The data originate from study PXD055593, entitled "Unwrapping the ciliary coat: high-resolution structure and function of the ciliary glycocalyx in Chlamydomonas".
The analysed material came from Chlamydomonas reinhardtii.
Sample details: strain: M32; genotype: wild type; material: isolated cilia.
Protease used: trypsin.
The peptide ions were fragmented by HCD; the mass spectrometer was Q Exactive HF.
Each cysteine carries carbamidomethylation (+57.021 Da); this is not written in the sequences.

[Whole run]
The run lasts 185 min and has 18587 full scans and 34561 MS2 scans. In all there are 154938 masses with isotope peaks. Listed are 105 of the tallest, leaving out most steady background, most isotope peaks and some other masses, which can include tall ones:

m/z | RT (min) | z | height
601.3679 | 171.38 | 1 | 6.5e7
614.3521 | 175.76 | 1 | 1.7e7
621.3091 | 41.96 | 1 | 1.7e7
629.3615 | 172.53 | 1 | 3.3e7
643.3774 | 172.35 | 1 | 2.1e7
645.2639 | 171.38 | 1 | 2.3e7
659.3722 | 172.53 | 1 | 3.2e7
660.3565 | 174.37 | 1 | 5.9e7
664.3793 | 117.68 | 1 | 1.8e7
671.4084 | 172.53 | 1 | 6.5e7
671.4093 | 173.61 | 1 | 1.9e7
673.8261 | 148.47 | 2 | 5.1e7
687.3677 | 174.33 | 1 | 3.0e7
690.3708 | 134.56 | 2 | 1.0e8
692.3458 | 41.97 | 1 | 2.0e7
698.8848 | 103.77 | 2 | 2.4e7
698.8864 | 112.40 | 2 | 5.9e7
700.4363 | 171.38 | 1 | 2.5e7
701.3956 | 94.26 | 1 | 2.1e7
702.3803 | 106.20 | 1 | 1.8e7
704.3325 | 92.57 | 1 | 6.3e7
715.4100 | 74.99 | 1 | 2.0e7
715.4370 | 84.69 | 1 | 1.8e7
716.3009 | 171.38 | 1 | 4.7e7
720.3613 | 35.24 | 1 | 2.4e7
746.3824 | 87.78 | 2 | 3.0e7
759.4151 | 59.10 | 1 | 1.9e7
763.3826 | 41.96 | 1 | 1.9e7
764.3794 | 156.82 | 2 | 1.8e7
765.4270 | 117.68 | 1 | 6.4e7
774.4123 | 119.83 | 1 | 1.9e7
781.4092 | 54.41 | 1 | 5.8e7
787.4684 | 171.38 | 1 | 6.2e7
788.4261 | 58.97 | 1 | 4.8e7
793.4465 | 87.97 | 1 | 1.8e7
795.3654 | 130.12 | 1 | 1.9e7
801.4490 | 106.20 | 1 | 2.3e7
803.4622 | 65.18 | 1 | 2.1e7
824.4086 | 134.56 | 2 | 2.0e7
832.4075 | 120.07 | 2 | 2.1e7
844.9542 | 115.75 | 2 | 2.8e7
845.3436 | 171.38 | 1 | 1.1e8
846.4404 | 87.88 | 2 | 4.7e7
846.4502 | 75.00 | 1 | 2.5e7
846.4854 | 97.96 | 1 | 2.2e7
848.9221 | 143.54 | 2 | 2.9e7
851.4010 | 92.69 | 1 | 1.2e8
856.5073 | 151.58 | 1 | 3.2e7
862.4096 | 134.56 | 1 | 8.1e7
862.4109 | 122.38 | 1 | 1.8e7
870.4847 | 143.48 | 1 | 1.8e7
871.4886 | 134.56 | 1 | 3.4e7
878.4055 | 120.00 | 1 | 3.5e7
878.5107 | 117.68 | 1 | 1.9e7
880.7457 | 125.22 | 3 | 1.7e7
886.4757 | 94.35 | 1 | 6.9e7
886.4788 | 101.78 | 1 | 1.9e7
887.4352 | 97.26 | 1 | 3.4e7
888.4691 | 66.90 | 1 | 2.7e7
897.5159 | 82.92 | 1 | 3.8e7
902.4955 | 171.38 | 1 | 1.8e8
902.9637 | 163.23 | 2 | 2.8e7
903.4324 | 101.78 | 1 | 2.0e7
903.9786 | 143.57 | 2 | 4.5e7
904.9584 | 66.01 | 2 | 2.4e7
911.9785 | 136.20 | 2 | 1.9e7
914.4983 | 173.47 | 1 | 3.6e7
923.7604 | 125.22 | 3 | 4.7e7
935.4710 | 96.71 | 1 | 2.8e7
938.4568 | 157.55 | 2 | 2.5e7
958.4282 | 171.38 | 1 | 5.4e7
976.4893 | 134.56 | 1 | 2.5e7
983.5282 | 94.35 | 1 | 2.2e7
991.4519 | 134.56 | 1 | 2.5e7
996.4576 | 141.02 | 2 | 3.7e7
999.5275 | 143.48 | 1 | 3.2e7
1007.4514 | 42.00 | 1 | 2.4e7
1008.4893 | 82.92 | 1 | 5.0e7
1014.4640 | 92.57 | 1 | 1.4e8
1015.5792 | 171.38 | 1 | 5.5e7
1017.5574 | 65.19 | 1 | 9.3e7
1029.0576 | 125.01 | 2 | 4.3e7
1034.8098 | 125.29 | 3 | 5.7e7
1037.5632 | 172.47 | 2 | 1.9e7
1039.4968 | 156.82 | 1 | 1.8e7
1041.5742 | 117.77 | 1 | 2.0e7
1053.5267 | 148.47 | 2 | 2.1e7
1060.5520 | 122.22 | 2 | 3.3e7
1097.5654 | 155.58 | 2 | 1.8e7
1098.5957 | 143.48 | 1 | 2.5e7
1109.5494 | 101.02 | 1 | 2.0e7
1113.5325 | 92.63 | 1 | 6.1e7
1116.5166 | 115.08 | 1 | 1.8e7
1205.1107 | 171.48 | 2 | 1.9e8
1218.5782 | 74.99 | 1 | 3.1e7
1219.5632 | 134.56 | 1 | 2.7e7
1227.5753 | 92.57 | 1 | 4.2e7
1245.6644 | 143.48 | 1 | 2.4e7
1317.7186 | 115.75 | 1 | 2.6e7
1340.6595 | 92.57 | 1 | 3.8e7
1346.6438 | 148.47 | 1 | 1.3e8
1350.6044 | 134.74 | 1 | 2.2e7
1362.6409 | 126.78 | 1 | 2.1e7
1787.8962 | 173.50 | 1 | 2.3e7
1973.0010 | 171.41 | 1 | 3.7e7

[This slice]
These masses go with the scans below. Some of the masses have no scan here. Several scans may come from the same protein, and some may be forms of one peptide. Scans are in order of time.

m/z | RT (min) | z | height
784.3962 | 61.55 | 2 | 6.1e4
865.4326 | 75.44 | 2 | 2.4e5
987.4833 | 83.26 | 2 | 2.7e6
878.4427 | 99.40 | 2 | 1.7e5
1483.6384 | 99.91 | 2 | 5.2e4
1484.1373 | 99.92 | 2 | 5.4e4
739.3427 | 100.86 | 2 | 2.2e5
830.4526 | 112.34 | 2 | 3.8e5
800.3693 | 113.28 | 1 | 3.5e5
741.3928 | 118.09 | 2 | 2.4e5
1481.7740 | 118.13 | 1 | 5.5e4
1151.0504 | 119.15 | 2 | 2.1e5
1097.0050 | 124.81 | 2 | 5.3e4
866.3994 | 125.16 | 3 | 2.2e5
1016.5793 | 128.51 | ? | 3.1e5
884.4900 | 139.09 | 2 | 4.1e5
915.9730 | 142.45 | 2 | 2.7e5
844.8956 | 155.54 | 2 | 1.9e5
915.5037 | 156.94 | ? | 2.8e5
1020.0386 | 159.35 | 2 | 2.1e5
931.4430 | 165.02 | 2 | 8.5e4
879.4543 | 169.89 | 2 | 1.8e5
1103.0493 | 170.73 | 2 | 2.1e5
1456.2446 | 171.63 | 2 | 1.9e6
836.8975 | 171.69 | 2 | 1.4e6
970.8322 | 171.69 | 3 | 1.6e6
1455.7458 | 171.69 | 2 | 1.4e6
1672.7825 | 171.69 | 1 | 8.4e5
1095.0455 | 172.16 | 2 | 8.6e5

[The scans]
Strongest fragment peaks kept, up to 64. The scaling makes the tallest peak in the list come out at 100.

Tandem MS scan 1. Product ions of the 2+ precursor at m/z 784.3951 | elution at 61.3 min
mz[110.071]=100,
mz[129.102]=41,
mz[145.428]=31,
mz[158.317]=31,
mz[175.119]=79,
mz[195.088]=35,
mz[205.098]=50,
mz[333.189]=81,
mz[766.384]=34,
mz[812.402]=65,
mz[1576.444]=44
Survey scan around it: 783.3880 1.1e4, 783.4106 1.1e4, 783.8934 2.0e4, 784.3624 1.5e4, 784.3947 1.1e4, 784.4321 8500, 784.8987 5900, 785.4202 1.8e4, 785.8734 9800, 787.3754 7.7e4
Sequence: FGGVTGHVGHLGDGTR via the M+1 peak
Confidence: fairly high, 85%
Other possibilities: none of these (very low, 15%)
From: TmcB/TmcC TPR repeats domain-containing protein (CHLRE_01g004124v5, A0A2K3E4X8)
Matched peaks: y1 +R (175.119), y3 +GT (333.189), b2 +FG (205.098), b9 (812.402), GH internal (195.088), imm. H (110.071)

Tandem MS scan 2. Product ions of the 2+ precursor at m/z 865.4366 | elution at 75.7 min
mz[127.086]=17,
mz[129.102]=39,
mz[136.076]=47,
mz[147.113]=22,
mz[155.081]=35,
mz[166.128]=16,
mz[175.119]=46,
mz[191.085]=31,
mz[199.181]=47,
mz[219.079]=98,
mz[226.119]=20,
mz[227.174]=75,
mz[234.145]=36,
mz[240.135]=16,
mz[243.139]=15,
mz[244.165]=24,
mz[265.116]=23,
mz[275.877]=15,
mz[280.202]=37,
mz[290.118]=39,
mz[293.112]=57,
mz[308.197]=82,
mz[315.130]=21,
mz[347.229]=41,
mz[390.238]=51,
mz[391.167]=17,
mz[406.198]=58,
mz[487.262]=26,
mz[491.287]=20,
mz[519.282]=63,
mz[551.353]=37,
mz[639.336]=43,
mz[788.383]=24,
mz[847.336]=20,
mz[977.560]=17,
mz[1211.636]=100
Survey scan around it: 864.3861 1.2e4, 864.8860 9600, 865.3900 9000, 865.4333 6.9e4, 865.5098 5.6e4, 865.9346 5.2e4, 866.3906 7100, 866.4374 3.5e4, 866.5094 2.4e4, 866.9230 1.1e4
Sequence: M[Oxidation]AATQPAALATAENPTR
Confidence: fairly high, 90%
From: Uncharacterized protein (CHLRE_11g469000v5, A8JC52)
Matched peaks: y1 +R (175.119), y4 +NPT (487.262), y7 +TAE (788.383), y12 (1211.636), b2 +M[Oxidation]A (219.079), b3 +A (290.118), b4 +T (391.167), b2-CH4SO (155.081), b3-CH4SO (226.119), a2 (191.085), PAA internal (240.135), AEN internal (315.130)

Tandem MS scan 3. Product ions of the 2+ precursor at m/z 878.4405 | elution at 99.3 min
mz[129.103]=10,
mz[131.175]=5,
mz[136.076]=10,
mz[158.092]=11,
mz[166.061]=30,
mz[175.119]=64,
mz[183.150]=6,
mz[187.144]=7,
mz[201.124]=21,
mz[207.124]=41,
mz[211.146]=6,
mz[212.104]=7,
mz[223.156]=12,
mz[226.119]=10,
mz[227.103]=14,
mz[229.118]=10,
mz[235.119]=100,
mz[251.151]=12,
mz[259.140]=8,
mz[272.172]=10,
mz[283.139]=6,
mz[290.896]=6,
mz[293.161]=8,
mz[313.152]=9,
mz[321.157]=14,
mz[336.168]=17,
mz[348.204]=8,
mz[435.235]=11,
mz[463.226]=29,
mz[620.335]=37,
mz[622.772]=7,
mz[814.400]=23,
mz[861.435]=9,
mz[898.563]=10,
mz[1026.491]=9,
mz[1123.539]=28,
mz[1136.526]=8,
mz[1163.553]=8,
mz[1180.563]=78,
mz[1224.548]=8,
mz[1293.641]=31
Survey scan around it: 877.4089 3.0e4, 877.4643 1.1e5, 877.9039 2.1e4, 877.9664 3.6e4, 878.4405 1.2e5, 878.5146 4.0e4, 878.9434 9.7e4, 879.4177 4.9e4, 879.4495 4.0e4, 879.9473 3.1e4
Sequence: DLPHLGPGAYDSTGVTR
Confidence: fairly high, 90%
From: Uncharacterized protein (CHLRE_12g486700v5, A0A2K3D2E6)
Matched peaks: y1 +R (175.119), y6 (620.335), y10 (1026.491), y11 +P (1123.539), y12 +G (1180.563), y13 +L (1293.641), b2 +DL (229.118), b4 +PH (463.226), b11 (1136.526), y1-NH3 (158.092), y2-NH3 (259.140), a2 (201.124), a4 (435.235), LP-CO internal (183.150), PH-CO internal (207.124), LP internal (211.146), GPG internal (212.104), HL-CO internal (223.156), PGA internal (226.119), PH internal (235.119), HL internal (251.151), GPGA internal (283.139), LPH internal (348.204), imm. Y (136.076)

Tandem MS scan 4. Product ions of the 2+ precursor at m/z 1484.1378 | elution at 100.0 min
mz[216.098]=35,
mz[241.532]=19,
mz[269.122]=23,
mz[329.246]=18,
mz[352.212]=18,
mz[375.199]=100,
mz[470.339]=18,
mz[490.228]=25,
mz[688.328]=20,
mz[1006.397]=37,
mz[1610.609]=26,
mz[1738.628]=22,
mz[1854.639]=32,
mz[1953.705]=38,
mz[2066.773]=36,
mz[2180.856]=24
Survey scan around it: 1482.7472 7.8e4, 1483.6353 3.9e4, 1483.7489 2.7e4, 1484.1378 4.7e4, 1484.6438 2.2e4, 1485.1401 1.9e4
Sequence: ALASQNTTLLVDEDEDEDEEEEDAER via the M+2 peak
Confidence: low, 45%
Other possibilities: ALASQN[Deamidated]TTLLVDEDEDEDEEEEDAER via the M+1 peak (very low, 10%); none of these (low, 45%)
The extra dalton could be deamidation or an isotope peak.
From: TmcB/TmcC TPR repeats domain-containing protein (CHLRE_01g004124v5, A0A2K3E4X8), if the peptide is right
Matched peaks (best match): y3 +AER (375.199), y4 +D (490.228), y8 (1006.397), y14 (1738.628)

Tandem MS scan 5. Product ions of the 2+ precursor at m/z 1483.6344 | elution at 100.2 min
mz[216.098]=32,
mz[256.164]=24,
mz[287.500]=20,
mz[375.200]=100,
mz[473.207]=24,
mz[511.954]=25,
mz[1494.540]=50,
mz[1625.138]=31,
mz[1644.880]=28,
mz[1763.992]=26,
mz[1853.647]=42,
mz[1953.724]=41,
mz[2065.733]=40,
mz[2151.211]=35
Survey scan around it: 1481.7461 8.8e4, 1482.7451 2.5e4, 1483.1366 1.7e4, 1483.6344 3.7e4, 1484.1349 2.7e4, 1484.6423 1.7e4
Sequence: ALASQNTTLLVDEDEDEDEEEEDAER via the M+1 peak
Confidence: low, 40%
Other possibilities: ALASQN[Deamidated]TTLLVDEDEDEDEEEEDAER (very low, 15%); none of these (low, 45%)
The extra dalton could be deamidation or an isotope peak.
From: TmcB/TmcC TPR repeats domain-containing protein (CHLRE_01g004124v5, A0A2K3E4X8), if the peptide is right
Matched peaks (best match): y3 +AER (375.200), y12 (1494.540), y15 +DED (1853.647), b3 +ALA (256.164), y4-NH3 (473.207), SQ internal (216.098)

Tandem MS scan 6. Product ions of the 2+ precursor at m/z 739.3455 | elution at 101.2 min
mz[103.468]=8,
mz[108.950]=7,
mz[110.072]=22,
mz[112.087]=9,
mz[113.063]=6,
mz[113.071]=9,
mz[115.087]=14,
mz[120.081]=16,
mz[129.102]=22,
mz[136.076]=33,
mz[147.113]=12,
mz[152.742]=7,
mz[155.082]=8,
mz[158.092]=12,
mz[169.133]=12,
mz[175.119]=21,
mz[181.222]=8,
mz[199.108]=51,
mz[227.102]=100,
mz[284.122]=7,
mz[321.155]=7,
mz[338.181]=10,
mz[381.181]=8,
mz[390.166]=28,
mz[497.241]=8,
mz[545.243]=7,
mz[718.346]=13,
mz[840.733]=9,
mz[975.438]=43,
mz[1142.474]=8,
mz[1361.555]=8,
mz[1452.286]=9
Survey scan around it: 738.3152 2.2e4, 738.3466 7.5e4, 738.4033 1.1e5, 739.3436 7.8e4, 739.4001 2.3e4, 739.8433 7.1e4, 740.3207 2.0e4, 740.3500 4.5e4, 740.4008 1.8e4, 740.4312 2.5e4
Sequence: PEYLPCPGPEYR
Confidence: high, 99%
From: TmcB/TmcC TPR repeats domain-containing protein (CHLRE_01g004124v5, A0A2K3E4X8)
Matched peaks: y1 +R (175.119), y2 +Y (338.181), y6 (718.346), y8 +PC (975.438), b2 +PE (227.102), b3 +Y (390.166), y1-NH3 (158.092), y2-NH3 (321.155), a2 (199.108), PG internal (155.082), GPE internal (284.122), imm. R-NH3 (112.087), imm. Y (136.076)

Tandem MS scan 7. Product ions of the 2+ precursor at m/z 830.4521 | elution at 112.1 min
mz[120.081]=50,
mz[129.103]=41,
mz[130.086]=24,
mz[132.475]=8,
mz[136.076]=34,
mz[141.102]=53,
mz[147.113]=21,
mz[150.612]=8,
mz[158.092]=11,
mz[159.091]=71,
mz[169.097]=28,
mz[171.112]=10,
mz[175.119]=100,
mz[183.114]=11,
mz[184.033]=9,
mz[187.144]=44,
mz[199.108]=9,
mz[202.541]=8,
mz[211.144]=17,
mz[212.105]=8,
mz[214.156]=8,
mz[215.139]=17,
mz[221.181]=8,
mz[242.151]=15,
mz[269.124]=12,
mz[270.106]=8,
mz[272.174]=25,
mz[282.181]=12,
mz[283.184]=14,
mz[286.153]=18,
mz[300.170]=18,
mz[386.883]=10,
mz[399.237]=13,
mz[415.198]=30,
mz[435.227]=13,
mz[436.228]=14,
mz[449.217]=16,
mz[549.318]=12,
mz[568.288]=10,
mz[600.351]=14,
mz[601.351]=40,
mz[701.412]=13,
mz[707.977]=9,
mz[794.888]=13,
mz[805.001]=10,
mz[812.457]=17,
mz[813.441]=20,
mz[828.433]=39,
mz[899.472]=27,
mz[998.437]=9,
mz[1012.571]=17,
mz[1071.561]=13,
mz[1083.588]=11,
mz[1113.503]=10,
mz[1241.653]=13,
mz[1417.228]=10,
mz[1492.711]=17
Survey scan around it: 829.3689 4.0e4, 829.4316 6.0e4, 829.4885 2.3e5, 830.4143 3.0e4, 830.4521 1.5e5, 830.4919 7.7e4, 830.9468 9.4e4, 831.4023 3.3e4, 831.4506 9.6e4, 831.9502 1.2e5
Sequence: TLGFSAAIAPNAGAAATR
Confidence: fairly high, 90%
From: TmcB/TmcC TPR repeats domain-containing protein (CHLRE_01g004124v5, A0A2K3E4X8)
Matched peaks: y1 +R (175.119), y9 (828.433), y10 +A (899.472), y12 +AI (1083.588), y14 +SA (1241.653), b2 +TL (215.139), y1-NH3 (158.092), a2 (187.144), IAP internal (282.181), imm. F (120.081)

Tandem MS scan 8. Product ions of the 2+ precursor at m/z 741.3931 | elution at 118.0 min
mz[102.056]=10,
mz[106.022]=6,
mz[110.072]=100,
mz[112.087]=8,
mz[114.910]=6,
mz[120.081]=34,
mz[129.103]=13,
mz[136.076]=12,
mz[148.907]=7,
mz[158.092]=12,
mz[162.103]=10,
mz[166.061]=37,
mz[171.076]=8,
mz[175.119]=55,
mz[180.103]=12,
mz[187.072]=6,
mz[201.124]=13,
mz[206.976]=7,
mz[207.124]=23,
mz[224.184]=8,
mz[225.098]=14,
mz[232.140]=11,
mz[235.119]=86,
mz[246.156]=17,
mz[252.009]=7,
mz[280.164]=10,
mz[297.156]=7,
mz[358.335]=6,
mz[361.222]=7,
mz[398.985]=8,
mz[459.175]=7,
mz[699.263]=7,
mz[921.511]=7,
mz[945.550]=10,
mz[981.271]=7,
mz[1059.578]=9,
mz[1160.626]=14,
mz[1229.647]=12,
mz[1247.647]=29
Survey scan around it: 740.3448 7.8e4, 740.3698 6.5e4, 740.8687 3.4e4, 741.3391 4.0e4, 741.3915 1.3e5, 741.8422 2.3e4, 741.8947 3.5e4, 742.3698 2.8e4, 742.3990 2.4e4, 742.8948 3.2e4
Sequence: PHSTGGPSTLSLTAR
Confidence: fairly high, 90%
From: Uncharacterized protein (CHLRE_11g469000v5, A8JC52)
Matched peaks: y1 +R (175.119), y2 +A (246.156), y11 (1059.578), y12 +T (1160.626), y13 +S (1247.647), b2 +PH (235.119), y1-NH3 (158.092), y13-H2O (1229.647), a2 (207.124), LS internal (201.124), HS internal (225.098), imm. H (110.072), imm. R-NH3 (112.087)

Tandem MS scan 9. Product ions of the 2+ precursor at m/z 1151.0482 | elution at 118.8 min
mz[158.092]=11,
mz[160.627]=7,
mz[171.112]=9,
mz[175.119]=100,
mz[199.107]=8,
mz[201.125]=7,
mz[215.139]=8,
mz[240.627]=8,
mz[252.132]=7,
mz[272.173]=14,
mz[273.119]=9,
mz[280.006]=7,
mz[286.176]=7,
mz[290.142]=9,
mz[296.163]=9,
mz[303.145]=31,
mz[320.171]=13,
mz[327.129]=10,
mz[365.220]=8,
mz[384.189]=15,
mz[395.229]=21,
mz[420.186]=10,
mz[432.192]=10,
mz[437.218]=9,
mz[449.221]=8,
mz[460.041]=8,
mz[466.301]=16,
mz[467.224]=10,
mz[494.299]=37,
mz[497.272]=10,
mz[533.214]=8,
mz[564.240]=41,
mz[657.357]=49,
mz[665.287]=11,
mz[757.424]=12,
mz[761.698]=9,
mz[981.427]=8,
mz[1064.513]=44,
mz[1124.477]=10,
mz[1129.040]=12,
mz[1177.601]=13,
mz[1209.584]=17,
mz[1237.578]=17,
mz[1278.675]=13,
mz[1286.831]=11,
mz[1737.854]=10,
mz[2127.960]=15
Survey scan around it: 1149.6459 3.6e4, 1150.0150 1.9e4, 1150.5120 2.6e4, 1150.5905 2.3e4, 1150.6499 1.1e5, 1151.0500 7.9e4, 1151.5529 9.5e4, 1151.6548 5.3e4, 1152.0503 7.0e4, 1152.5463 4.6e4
Sequence: YREDETTQTLPTANIMFDR
Confidence: high, 99%
From: Flagellar radial spoke protein 3 (RSP3, P12759)
Matched peaks: y1 +R (175.119), y2 +D (290.142), y3 +F (437.218), y9 (1064.513), y10 +L (1177.601), y11 +T (1278.675), y15 (1737.854), b2 +YR (320.171), b3 +E (449.221), b4 +D (564.240), b9 (1124.477), b10 +L (1237.578), y1-NH3 (158.092), y2-NH3 (273.119), y3-NH3 (420.186), b2-NH3 (303.145), b3-NH3 (432.192), PT-CO internal (171.112), PT internal (199.107), TL internal (215.139), PTAN internal (384.189), PTANI internal (497.272)

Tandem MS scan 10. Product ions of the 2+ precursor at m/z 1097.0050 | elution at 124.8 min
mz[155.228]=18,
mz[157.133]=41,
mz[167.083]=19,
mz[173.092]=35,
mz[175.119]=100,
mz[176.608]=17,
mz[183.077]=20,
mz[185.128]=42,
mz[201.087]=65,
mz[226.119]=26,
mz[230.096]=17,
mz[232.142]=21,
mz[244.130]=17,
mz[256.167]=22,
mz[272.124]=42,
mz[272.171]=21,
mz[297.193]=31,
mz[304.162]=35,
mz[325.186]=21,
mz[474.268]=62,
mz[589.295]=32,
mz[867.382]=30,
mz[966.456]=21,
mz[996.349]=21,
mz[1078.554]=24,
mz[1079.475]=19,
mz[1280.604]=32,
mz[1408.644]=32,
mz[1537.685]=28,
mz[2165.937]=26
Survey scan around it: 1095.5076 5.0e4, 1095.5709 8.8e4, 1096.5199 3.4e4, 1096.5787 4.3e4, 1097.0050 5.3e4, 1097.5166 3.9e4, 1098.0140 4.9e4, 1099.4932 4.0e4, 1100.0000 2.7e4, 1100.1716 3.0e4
Sequence: ALAEAEAEQWQVYDDAVER
Confidence: high, 99%
From: Uncharacterized protein (CHLRE_01g034500v5, A0A2K3E742)
Matched peaks: y1 +R (175.119), y2 +E (304.162), y4 +AV (474.268), y5 +D (589.295), y7 +YD (867.382), y8 +V (966.456), y10 +WQ (1280.604), y11 +Q (1408.644), y12 +E (1537.685), b2 +AL (185.128), b3 +A (256.167), a2 (157.133), AE-CO internal (173.092), AE-H2O internal (183.077), AE internal (201.087), AEA internal (272.124)

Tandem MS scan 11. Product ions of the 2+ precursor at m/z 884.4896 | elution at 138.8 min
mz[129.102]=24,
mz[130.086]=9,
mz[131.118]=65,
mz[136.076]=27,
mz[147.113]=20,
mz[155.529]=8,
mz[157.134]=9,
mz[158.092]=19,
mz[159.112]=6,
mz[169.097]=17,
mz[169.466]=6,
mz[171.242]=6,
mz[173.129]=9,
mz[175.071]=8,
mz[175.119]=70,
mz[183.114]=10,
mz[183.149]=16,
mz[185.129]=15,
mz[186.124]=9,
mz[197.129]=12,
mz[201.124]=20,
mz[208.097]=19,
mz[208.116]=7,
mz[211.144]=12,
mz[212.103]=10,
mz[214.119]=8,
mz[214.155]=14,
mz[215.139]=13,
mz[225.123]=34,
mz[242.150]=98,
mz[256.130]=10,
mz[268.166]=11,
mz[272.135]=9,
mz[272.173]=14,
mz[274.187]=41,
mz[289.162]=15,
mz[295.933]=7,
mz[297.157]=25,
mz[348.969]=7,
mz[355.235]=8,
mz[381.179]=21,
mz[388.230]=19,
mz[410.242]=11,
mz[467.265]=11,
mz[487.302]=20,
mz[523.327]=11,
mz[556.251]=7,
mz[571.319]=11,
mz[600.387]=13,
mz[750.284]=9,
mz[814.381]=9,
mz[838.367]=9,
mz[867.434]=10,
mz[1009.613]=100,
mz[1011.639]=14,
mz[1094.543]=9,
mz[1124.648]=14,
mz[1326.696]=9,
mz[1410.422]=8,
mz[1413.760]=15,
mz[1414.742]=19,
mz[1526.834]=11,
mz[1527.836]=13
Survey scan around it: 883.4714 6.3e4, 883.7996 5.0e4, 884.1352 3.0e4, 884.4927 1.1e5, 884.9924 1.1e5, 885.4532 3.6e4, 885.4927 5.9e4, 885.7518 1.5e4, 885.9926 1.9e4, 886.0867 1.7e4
Sequence: LQLSSDDPAQLLVVNR
Confidence: high, 99%
From: TmcB/TmcC TPR repeats domain-containing protein (CHLRE_01g004124v5, A0A2K3E4X8)
Matched peaks: y1 +R (175.119), y2 +N (289.162), y3 +V (388.230), y4 +V (487.302), y5 +L (600.387), y9 (1009.613), y10 +D (1124.648), y12 +SD (1326.696), y13 +S (1413.760), y14 +L (1526.834), b2 +LQ (242.150), b3 +L (355.235), y1-NH3 (158.092), y2-NH3 (272.135), b2-NH3 (225.123), a2 (214.155), PA internal (169.097), LS-CO internal (173.129), SS internal (175.071), LS-H2O internal (183.114), VN-CO internal (186.124), LS internal (201.124), VN internal (214.119), PAQ internal (297.157), PAQL internal (410.242), PAQLL internal (523.327), y14 13C (1527.836)

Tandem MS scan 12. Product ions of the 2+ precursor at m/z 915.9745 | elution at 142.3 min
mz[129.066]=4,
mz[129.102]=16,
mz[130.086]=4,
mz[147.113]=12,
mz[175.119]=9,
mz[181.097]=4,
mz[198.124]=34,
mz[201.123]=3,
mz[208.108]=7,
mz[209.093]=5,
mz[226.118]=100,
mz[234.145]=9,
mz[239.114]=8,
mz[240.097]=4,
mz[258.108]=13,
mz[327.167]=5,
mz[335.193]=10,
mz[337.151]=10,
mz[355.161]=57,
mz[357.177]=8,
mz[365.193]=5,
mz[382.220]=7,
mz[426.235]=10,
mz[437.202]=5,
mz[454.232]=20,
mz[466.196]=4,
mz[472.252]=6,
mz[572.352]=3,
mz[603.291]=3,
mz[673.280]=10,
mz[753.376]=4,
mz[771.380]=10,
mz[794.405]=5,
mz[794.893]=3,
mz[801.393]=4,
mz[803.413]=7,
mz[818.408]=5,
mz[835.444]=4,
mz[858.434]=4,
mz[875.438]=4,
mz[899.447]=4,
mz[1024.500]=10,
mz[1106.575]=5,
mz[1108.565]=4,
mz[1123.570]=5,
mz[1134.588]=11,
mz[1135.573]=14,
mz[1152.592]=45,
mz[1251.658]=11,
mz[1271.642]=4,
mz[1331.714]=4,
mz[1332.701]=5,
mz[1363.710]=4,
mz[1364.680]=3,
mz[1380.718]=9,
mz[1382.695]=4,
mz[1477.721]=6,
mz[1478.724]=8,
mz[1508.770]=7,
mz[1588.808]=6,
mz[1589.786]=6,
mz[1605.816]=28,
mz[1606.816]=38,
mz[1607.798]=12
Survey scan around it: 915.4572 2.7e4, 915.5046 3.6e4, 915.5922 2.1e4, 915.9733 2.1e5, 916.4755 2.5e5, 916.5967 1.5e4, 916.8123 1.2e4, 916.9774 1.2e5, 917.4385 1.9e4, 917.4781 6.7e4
Sequence: not identified

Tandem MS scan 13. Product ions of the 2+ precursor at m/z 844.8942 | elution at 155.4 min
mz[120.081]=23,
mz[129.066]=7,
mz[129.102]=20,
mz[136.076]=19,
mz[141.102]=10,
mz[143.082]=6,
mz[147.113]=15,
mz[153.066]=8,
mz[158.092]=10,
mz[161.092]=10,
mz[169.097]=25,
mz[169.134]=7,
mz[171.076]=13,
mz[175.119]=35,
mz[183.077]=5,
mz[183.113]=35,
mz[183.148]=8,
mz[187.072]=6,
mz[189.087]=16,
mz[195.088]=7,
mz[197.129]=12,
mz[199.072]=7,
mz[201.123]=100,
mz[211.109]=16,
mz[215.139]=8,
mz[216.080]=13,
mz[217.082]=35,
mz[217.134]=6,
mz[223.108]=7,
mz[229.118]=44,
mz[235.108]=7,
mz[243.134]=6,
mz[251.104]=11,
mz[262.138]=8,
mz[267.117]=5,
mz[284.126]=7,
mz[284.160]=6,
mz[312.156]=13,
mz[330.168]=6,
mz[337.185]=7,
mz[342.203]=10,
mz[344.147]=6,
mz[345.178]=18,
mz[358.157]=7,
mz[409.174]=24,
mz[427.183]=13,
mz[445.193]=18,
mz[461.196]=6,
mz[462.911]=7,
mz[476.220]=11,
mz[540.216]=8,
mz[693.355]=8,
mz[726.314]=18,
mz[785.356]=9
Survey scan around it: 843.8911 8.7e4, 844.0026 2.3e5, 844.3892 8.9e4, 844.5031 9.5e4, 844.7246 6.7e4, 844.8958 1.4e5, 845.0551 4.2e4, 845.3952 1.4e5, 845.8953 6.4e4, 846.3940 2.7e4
Sequence: EVTDIDILSYMM[Oxidation]DK
Confidence: fairly high, 95%
From: Flagellar radial spoke protein 3 (RSP3, P12759)
Matched peaks: y1 +K (147.113), y2 +D (262.138), y3 +M[Oxidation] (409.174), y4 +M (540.216), b2 +EV (229.118), b3 +T (330.168), b4 +D (445.193), y1-H2O (129.102), y3-CH4SO (345.178), y4-CH4SO (476.220), y6-CH4SO (726.314), b2-H2O (211.109), b3-H2O (312.156), b4-H2O (427.183), a2 (201.123), IDI internal (342.203), DID internal (344.147), imm. Y (136.076)

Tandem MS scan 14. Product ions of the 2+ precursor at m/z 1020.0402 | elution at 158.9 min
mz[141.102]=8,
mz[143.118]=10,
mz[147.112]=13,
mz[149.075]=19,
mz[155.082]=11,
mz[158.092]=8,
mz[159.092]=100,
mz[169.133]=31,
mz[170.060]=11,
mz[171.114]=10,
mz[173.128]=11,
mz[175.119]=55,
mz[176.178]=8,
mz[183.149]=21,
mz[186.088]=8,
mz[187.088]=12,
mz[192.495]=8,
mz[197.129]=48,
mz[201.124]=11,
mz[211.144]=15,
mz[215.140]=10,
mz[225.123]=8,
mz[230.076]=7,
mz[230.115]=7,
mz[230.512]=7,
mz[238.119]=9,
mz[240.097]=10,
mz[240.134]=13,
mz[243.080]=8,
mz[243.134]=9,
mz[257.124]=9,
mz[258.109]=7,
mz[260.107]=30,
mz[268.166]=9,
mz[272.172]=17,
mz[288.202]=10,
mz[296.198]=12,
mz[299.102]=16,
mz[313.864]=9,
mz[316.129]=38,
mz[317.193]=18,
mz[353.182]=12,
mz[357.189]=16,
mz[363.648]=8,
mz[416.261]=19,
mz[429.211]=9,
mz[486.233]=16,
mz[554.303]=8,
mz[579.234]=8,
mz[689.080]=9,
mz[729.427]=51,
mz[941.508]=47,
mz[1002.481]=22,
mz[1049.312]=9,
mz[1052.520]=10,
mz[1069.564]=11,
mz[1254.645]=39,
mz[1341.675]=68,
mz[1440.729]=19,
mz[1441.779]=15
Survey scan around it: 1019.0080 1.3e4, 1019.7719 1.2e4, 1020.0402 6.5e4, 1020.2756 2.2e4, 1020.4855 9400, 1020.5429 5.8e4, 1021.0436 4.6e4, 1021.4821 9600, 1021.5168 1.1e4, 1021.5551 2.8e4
Sequence: GLWELVSGQQPDALEVAAR
Confidence: high, 99%
From: TmcB/TmcC TPR repeats domain-containing protein (CHLRE_01g004124v5, A0A2K3E4X8)
Matched peaks: y1 +R (175.119), y3 +AA (317.193), y4 +V (416.261), y7 +ALE (729.427), y9 +PD (941.508), y10 +Q (1069.564), y12 +GQ (1254.645), y13 +S (1341.675), y14 +V (1440.729), b2 +GL (171.114), b3 +W (357.189), b4 +E (486.233), y1-NH3 (158.092), a2 (143.118), GQ internal (186.088), EL-CO internal (215.140), EL-H2O internal (225.123), EL internal (243.134), QQ internal (257.124), WE internal (316.129), LWE internal (429.211), imm. W (159.092)

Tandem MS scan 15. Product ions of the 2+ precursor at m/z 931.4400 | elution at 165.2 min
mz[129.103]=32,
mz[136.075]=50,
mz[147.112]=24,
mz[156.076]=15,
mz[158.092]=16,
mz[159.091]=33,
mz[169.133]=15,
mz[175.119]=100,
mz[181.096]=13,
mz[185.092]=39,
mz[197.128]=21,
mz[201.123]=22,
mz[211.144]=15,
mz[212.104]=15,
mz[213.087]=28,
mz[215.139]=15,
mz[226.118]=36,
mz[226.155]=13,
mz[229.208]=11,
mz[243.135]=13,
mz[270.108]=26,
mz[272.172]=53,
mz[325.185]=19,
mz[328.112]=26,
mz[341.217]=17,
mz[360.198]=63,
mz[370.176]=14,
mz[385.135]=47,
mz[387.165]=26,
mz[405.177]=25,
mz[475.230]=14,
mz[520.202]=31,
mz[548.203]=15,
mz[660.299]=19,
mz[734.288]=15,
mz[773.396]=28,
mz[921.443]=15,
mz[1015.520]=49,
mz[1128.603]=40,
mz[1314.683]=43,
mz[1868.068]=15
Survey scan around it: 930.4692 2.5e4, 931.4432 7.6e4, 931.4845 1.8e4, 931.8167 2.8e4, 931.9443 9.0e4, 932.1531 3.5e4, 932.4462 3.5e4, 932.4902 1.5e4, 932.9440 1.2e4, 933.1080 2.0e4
Sequence: DPDGYWIEILNADNAR
Confidence: high, 99%
From: Lactoylglutathione lyase (CHLRE_04g216100v5, A0A2K3DTQ5)
Matched peaks: y1 +R (175.119), y3 +NA (360.198), y4 +D (475.230), y6 +NA (660.299), y7 +L (773.396), y9 +EI (1015.520), y10 +I (1128.603), y11 +W (1314.683), b2 +DP (213.087), b3 +D (328.112), b4 +G (385.135), b5 +Y (548.203), b6 +W (734.288), y1-NH3 (158.092), a2 (185.092), a5 (520.202), IE-CO internal (215.139), IE internal (243.135), PDG internal (270.108), ILN internal (341.217), imm. Y (136.075), imm. W (159.091)

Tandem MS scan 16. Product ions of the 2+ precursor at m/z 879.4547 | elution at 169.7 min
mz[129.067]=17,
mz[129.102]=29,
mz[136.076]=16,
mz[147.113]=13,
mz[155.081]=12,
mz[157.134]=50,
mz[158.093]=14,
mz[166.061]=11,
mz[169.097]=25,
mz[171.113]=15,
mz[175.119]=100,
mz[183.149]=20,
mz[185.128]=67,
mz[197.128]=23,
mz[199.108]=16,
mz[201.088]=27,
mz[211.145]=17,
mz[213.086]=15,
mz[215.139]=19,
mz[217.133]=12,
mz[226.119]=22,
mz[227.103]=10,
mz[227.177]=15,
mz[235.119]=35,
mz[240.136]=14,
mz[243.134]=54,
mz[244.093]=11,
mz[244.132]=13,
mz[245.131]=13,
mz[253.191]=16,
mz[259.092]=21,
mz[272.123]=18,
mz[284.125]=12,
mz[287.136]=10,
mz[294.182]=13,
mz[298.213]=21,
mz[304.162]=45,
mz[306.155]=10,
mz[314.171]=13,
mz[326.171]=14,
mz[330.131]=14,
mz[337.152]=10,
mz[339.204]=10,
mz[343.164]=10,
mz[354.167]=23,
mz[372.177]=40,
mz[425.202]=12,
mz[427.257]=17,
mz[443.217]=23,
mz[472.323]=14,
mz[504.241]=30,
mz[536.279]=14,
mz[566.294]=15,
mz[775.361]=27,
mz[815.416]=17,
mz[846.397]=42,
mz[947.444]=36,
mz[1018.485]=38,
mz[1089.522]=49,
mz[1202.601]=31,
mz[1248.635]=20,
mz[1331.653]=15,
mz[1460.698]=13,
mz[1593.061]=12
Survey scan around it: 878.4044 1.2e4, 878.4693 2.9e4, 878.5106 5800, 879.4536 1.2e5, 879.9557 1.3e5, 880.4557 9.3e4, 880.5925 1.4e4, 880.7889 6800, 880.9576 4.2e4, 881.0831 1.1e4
Sequence: ALLEELAATAAAEAEER
Confidence: high, 99%
From: Flagellar radial spoke protein 3 (RSP3, P12759)
Matched peaks: y1 +R (175.119), y2 +E (304.162), y4 +AE (504.241), y7 +AAE (775.361), y8 +A (846.397), y9 +T (947.444), y10 +A (1018.485), y11 +A (1089.522), y12 +L (1202.601), y13 +E (1331.653), y14 +E (1460.698), b2 +AL (185.128), b3 +L (298.213), b4 +E (427.257), y1-NH3 (158.093), y2-NH3 (287.136), a2 (157.134), AE internal (201.088), LE-CO internal (215.139), AAT-H2O internal (226.119), LL internal (227.177), LE internal (243.134), AAT internal (244.132), EE internal (259.092), AAE internal (272.123), ELA internal (314.171), EAE internal (330.131), AAAE internal (343.164), LEE-H2O internal (354.167), LEE internal (372.177), EELA internal (443.217)

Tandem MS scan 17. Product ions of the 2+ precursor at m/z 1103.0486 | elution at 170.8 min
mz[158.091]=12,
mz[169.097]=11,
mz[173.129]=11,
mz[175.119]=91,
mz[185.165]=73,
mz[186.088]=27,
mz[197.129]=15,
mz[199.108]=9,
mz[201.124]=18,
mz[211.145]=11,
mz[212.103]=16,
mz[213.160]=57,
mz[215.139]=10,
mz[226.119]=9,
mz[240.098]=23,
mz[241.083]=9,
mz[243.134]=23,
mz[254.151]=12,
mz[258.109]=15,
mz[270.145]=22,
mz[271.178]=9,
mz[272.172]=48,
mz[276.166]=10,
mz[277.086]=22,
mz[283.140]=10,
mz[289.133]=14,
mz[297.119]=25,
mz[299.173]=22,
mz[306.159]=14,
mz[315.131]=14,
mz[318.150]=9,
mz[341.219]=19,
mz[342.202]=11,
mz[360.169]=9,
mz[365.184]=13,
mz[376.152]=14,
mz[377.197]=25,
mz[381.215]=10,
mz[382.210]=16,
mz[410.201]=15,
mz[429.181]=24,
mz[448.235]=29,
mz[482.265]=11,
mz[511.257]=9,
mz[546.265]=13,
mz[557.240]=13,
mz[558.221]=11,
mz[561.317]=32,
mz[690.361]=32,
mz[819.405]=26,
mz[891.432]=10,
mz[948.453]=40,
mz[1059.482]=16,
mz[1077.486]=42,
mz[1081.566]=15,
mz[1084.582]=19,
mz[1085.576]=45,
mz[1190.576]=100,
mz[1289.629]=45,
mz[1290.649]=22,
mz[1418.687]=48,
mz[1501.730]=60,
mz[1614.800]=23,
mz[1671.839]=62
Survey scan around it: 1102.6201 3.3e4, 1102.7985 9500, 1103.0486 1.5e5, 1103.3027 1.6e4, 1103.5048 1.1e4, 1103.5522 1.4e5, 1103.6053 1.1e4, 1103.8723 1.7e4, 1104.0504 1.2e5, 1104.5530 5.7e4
Sequence: VLEQGLM[Oxidation]EVLEEEELAAMR
Confidence: high, 99%
From: Flagellar radial spoke protein 3 (RSP3, P12759)
Matched peaks: y1 +R (175.119), y2 +M (306.159), y3 +A (377.197), y4 +A (448.235), y5 +L (561.317), y6 +E (690.361), y7 +E (819.405), y8 +E (948.453), y9 +E (1077.486), y10 +L (1190.576), y11 +V (1289.629), y12 +E (1418.687), b2 +VL (213.160), b3 +E (342.202), y1-NH3 (158.091), y2-NH3 (289.133), y3-NH3 (360.169), y9-H2O (1059.482), y13-CH4SO (1501.730), y14-CH4SO (1614.800), a2 (185.165), QG internal (186.088), LE-CO internal (215.139), EQ-H2O internal (240.098), LE internal (243.134), EQ internal (258.109), M[Oxidation]E internal (277.086), EQG-H2O internal (297.119), QGL internal (299.173), EQG internal (315.131), GLM[Oxidation] internal (318.150), M[Oxidation]EV internal (376.152)

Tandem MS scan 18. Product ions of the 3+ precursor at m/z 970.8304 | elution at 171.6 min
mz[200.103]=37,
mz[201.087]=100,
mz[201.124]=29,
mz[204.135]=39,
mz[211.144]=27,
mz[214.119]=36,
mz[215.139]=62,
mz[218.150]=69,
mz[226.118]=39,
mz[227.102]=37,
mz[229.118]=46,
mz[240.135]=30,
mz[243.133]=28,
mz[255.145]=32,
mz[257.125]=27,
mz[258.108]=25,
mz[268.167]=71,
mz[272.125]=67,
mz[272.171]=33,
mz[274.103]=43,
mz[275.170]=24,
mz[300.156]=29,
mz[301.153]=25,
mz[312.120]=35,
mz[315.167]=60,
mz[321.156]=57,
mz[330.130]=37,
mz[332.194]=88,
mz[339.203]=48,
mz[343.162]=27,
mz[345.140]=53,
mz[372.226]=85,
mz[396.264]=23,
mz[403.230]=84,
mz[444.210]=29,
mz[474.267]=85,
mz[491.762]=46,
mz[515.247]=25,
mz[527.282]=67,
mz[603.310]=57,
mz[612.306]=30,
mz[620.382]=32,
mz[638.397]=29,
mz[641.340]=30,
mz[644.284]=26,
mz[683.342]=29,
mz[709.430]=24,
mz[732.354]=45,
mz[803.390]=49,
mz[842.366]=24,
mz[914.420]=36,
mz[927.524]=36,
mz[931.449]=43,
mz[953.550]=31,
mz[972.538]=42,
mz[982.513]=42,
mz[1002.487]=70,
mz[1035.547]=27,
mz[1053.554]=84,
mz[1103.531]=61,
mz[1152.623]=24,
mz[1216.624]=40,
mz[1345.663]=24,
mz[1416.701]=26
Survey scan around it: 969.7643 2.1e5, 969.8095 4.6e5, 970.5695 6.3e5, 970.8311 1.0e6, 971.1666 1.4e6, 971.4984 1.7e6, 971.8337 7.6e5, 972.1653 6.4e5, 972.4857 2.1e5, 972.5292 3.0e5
Sequence: ELKPAVASADAVEAAAAELTAQAEEAANAK
Confidence: high, 99%
From: Flagellar radial spoke protein 3 (RSP3, P12759)
Matched peaks: y2 +AK (218.150), y3 +N (332.194), y4 +A (403.230), y5 +A (474.267), y6 +E (603.310), y7 +E (732.354), y8 +A (803.390), y9 +Q (931.449), y10 +A (1002.487), y11 +T (1103.531), y12 +L (1216.624), y13 +E (1345.663), y14 +A (1416.701), b2 +EL (243.133), b6 (638.397), b7 +A (709.430), b10 +SAD (982.513), b10++ (491.762), b11 +A (1053.554), b11++ (527.282), b12 +V (1152.623), b13++ +E (641.340), y2-NH3 (201.124), y3-NH3 (315.167), y9-NH3 (914.420), b6-H2O (620.382), b11-H2O (1035.547), a2 (215.139), AQ internal (200.103), EA internal (201.087), AAA internal (214.119), VE internal (229.118), AAN internal (257.125), ADA internal (258.108), PAV internal (268.167), EAA internal (272.125), SAD internal (274.103), AVE internal (300.156), TAQ internal (301.153), AEE-H2O internal (312.120), AEE internal (330.130), PAVA internal (339.203), EAAA internal (343.162), ASAD internal (345.140), KPAV internal (396.264)

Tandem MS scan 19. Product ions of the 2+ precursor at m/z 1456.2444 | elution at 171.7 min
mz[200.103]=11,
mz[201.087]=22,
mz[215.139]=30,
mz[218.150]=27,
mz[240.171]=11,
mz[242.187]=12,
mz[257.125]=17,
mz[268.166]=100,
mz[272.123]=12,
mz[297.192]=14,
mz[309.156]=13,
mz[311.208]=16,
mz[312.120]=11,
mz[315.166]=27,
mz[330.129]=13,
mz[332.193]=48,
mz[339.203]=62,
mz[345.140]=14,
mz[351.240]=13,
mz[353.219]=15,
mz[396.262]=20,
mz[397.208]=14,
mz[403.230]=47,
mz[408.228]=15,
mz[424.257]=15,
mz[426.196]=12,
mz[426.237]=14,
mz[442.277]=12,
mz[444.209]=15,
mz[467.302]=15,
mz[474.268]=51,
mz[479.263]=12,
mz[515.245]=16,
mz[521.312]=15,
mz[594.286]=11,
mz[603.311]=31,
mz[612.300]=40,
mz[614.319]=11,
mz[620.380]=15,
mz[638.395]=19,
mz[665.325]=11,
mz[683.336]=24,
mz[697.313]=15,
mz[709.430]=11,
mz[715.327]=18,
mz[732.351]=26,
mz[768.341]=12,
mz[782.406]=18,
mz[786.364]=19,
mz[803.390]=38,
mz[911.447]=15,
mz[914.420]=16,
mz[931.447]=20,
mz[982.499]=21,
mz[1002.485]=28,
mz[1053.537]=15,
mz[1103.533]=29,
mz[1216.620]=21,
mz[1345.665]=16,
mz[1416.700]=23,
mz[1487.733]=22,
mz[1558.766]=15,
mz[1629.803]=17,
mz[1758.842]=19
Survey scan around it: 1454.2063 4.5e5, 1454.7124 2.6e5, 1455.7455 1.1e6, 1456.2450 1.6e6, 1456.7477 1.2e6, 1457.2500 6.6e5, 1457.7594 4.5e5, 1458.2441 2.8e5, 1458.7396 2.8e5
Sequence: ELKPAVASADAVEAAAAELTAQAEEAANAK via the M+1 peak
Confidence: high, 99%
From: Flagellar radial spoke protein 3 (RSP3, P12759)
Matched peaks: y2 +AK (218.150), y3 +N (332.193), y4 +A (403.230), y5 +A (474.268), y6 +E (603.311), y7 +E (732.351), y8 +A (803.390), y9 +Q (931.447), y10 +A (1002.485), y11 +T (1103.533), y12 +L (1216.620), y13 +E (1345.665), y14 +A (1416.700), y15 +A (1487.733), y16 +A (1558.766), y17 +A (1629.803), y18 +E (1758.842), b7 (709.430), y3-NH3 (315.166), y7-NH3 (715.327), y8-NH3 (786.364), y9-NH3 (914.420), b3-H2O (353.219), b5-H2O (521.312), b6-H2O (620.380), a2 (215.139), AQ internal (200.103), EA internal (201.087), LK internal (242.187), AAN internal (257.125), PAV internal (268.166), EAA internal (272.123), KPA internal (297.192), AEE-H2O internal (312.120), AEE internal (330.129), PAVA internal (339.203), ASAD internal (345.140), KPAV internal (396.262), PAVAS internal (426.237)

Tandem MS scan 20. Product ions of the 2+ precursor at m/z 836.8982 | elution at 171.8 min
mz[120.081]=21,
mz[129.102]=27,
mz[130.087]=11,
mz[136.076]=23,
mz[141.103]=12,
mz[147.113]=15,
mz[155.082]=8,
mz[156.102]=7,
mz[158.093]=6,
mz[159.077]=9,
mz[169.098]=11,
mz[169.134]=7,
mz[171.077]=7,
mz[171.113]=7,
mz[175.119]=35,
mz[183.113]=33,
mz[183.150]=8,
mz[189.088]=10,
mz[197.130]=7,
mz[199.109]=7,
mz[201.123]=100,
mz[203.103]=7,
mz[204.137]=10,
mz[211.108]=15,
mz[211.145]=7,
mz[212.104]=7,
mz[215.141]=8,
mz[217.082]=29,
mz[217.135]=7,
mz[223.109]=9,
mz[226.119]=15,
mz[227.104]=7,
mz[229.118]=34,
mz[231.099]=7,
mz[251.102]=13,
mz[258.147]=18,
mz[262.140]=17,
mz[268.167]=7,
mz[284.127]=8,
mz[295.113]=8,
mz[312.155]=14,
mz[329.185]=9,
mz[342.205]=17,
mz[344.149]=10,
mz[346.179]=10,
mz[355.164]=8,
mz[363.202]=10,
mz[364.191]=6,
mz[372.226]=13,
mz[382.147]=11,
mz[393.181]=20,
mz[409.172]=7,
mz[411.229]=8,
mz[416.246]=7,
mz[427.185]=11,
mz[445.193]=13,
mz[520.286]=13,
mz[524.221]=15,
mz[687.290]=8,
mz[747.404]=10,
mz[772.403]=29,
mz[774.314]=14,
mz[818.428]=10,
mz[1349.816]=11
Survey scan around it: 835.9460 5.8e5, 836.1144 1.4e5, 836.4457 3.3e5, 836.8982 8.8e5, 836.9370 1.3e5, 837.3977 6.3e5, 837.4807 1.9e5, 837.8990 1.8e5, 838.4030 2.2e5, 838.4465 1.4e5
Relative to scan 13, the neutral mass is about 15.99 Da lighter. The peaks in common include that scan's b2, b4, y1 and y2. Shifted by that mass: scan 13's y3 to 393.181, y4 to 524.221.
Sequence: EVTDIDILSYMMDK
Confidence: high, 99%
From: Flagellar radial spoke protein 3 (RSP3, P12759)
Matched peaks: y1 +K (147.113), y2 +D (262.140), y3 +M (393.181), y4 +M (524.221), y5 +Y (687.290), y6 +S (774.314), b2 +EV (229.118), b4 +TD (445.193), y1-H2O (129.102), y1-NH3 (130.087), b2-H2O (211.108), b3-H2O (312.155), b4-H2O (427.185), a2 (201.123), IDI internal (342.205), imm. Y (136.076)

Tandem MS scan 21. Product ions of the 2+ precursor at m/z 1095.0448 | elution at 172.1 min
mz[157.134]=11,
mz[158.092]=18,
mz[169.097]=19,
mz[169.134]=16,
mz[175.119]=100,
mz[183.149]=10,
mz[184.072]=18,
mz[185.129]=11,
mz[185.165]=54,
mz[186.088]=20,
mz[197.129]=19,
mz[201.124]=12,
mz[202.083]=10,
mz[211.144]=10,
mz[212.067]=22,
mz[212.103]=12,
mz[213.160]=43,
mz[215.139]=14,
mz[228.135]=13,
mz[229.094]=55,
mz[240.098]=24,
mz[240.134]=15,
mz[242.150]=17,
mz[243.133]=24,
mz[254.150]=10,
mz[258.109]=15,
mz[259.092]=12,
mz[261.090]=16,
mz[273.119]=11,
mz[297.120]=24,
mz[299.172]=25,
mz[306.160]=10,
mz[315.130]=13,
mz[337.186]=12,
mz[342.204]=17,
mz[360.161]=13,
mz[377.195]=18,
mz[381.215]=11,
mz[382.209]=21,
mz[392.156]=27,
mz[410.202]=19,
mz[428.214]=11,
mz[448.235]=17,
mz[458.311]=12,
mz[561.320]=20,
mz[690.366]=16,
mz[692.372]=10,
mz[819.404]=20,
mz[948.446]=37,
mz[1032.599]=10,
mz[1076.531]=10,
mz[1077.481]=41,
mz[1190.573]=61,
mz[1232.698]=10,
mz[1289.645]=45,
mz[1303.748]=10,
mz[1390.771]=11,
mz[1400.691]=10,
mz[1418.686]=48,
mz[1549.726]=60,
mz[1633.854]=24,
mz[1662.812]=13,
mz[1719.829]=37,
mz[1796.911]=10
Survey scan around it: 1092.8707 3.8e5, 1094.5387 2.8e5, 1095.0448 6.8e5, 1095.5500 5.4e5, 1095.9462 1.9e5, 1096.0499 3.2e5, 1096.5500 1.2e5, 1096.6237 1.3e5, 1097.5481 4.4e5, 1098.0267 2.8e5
Relative to scan 17, the neutral mass is about 16.01 Da lighter. Shared peaks include scan 17's y5, y6, y7, y8, y9, y10, y11 and y12.
Sequence: VLEQGLMEVLEEEELAAMR
Confidence: high, 99%
From: Flagellar radial spoke protein 3 (RSP3, P12759)
Matched peaks: y1 +R (175.119), y2 +M (306.160), y3 +A (377.195), y4 +A (448.235), y5 +L (561.320), y6 +E (690.366), y7 +E (819.404), y8 +E (948.446), y9 +E (1077.481), y10 +L (1190.573), y11 +V (1289.645), y12 +E (1418.686), y13 +M (1549.726), y14 +L (1662.812), y15 +G (1719.829), b2 +VL (213.160), b3 +E (342.204), y1-NH3 (158.092), a2 (185.165), LA-CO internal (157.134), LA internal (185.129), QG internal (186.088), LE-CO internal (215.139), EQ-H2O internal (240.098), LE internal (243.133), EQ internal (258.109), EE internal (259.092), ME internal (261.090), EQG-H2O internal (297.120), QGL internal (299.172), EQG internal (315.130), MEV internal (360.161), LEQG internal (428.214)

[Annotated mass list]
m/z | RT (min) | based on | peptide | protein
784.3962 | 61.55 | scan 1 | FGGVTGHVGHLGDGTR via the M+1 peak | TmcB/TmcC TPR repeats domain-containing protein (A0A2K3E4X8)
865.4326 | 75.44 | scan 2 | M[Oxidation]AATQPAALATAENPTR | Uncharacterized protein (A8JC52)
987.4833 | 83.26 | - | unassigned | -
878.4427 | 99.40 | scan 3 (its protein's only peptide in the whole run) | DLPHLGPGAYDSTGVTR | Uncharacterized protein (A0A2K3D2E6) (rests on one peptide)
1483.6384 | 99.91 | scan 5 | ALASQNTTLLVDEDEDEDEEEEDAER via the M+1 peak (only a guess) | TmcB/TmcC TPR repeats domain-containing protein (A0A2K3E4X8), if the peptide is right
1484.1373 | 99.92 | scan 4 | ALASQNTTLLVDEDEDEDEEEEDAER via the M+2 peak (only a guess) | TmcB/TmcC TPR repeats domain-containing protein (A0A2K3E4X8), if the peptide is right
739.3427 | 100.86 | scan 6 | PEYLPCPGPEYR | TmcB/TmcC TPR repeats domain-containing protein (A0A2K3E4X8)
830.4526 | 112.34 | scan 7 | TLGFSAAIAPNAGAAATR | TmcB/TmcC TPR repeats domain-containing protein (A0A2K3E4X8)
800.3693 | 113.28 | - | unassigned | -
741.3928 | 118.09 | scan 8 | PHSTGGPSTLSLTAR | Uncharacterized protein (A8JC52)
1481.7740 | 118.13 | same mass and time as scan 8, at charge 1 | PHSTGGPSTLSLTAR | Uncharacterized protein (A8JC52)
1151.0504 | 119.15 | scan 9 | YREDETTQTLPTANIMFDR | RSP3
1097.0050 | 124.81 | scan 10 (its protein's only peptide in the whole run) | ALAEAEAEQWQVYDDAVER | Uncharacterized protein (A0A2K3E742) (rests on one peptide)
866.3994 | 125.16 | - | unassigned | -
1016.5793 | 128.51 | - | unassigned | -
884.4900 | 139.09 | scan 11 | LQLSSDDPAQLLVVNR | TmcB/TmcC TPR repeats domain-containing protein (A0A2K3E4X8)
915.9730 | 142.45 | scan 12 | unassigned | -
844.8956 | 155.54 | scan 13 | EVTDIDILSYMM[Oxidation]DK | RSP3
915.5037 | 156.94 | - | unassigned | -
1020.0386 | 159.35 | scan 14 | GLWELVSGQQPDALEVAAR | TmcB/TmcC TPR repeats domain-containing protein (A0A2K3E4X8)
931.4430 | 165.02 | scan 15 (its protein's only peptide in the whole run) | DPDGYWIEILNADNAR | Lactoylglutathione lyase (A0A2K3DTQ5) (rests on one peptide)
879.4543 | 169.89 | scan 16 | ALLEELAATAAAEAEER | RSP3
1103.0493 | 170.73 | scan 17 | VLEQGLM[Oxidation]EVLEEEELAAMR | RSP3
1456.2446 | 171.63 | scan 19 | ELKPAVASADAVEAAAAELTAQAEEAANAK via the M+1 peak | RSP3
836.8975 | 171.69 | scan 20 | EVTDIDILSYMMDK | RSP3
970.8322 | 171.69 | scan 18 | ELKPAVASADAVEAAAAELTAQAEEAANAK | RSP3
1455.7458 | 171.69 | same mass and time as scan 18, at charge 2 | ELKPAVASADAVEAAAAELTAQAEEAANAK | RSP3
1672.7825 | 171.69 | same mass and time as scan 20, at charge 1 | EVTDIDILSYMMDK | RSP3
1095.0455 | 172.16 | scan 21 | VLEQGLMEVLEEEELAAMR | RSP3

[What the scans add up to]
- Scans 1, 6, 7, 11 and 14: 5 peptides of TmcB/TmcC TPR repeats domain-containing protein (CHLRE_01g004124v5, A0A2K3E4X8). These scans cover residues 887-902, 933-948, 1091-1109, 2009-2026 and 2282-2293 of its 2507 residues. Scans 4 and 5 may belong here too.
- Scans 2 and 8: 2 peptides of Uncharacterized protein (CHLRE_11g469000v5, A8JC52). These scans cover residues 146-160 and 179-195 of its 238 residues.
- Scans 9, 13, 16, 17, 18, 19, 20 and 21: 5 peptides of Flagellar radial spoke protein 3 (RSP3, P12759). These scans cover residues 27-45, 169-187, 361-390, 415-431 and 469-482 of its 516 residues.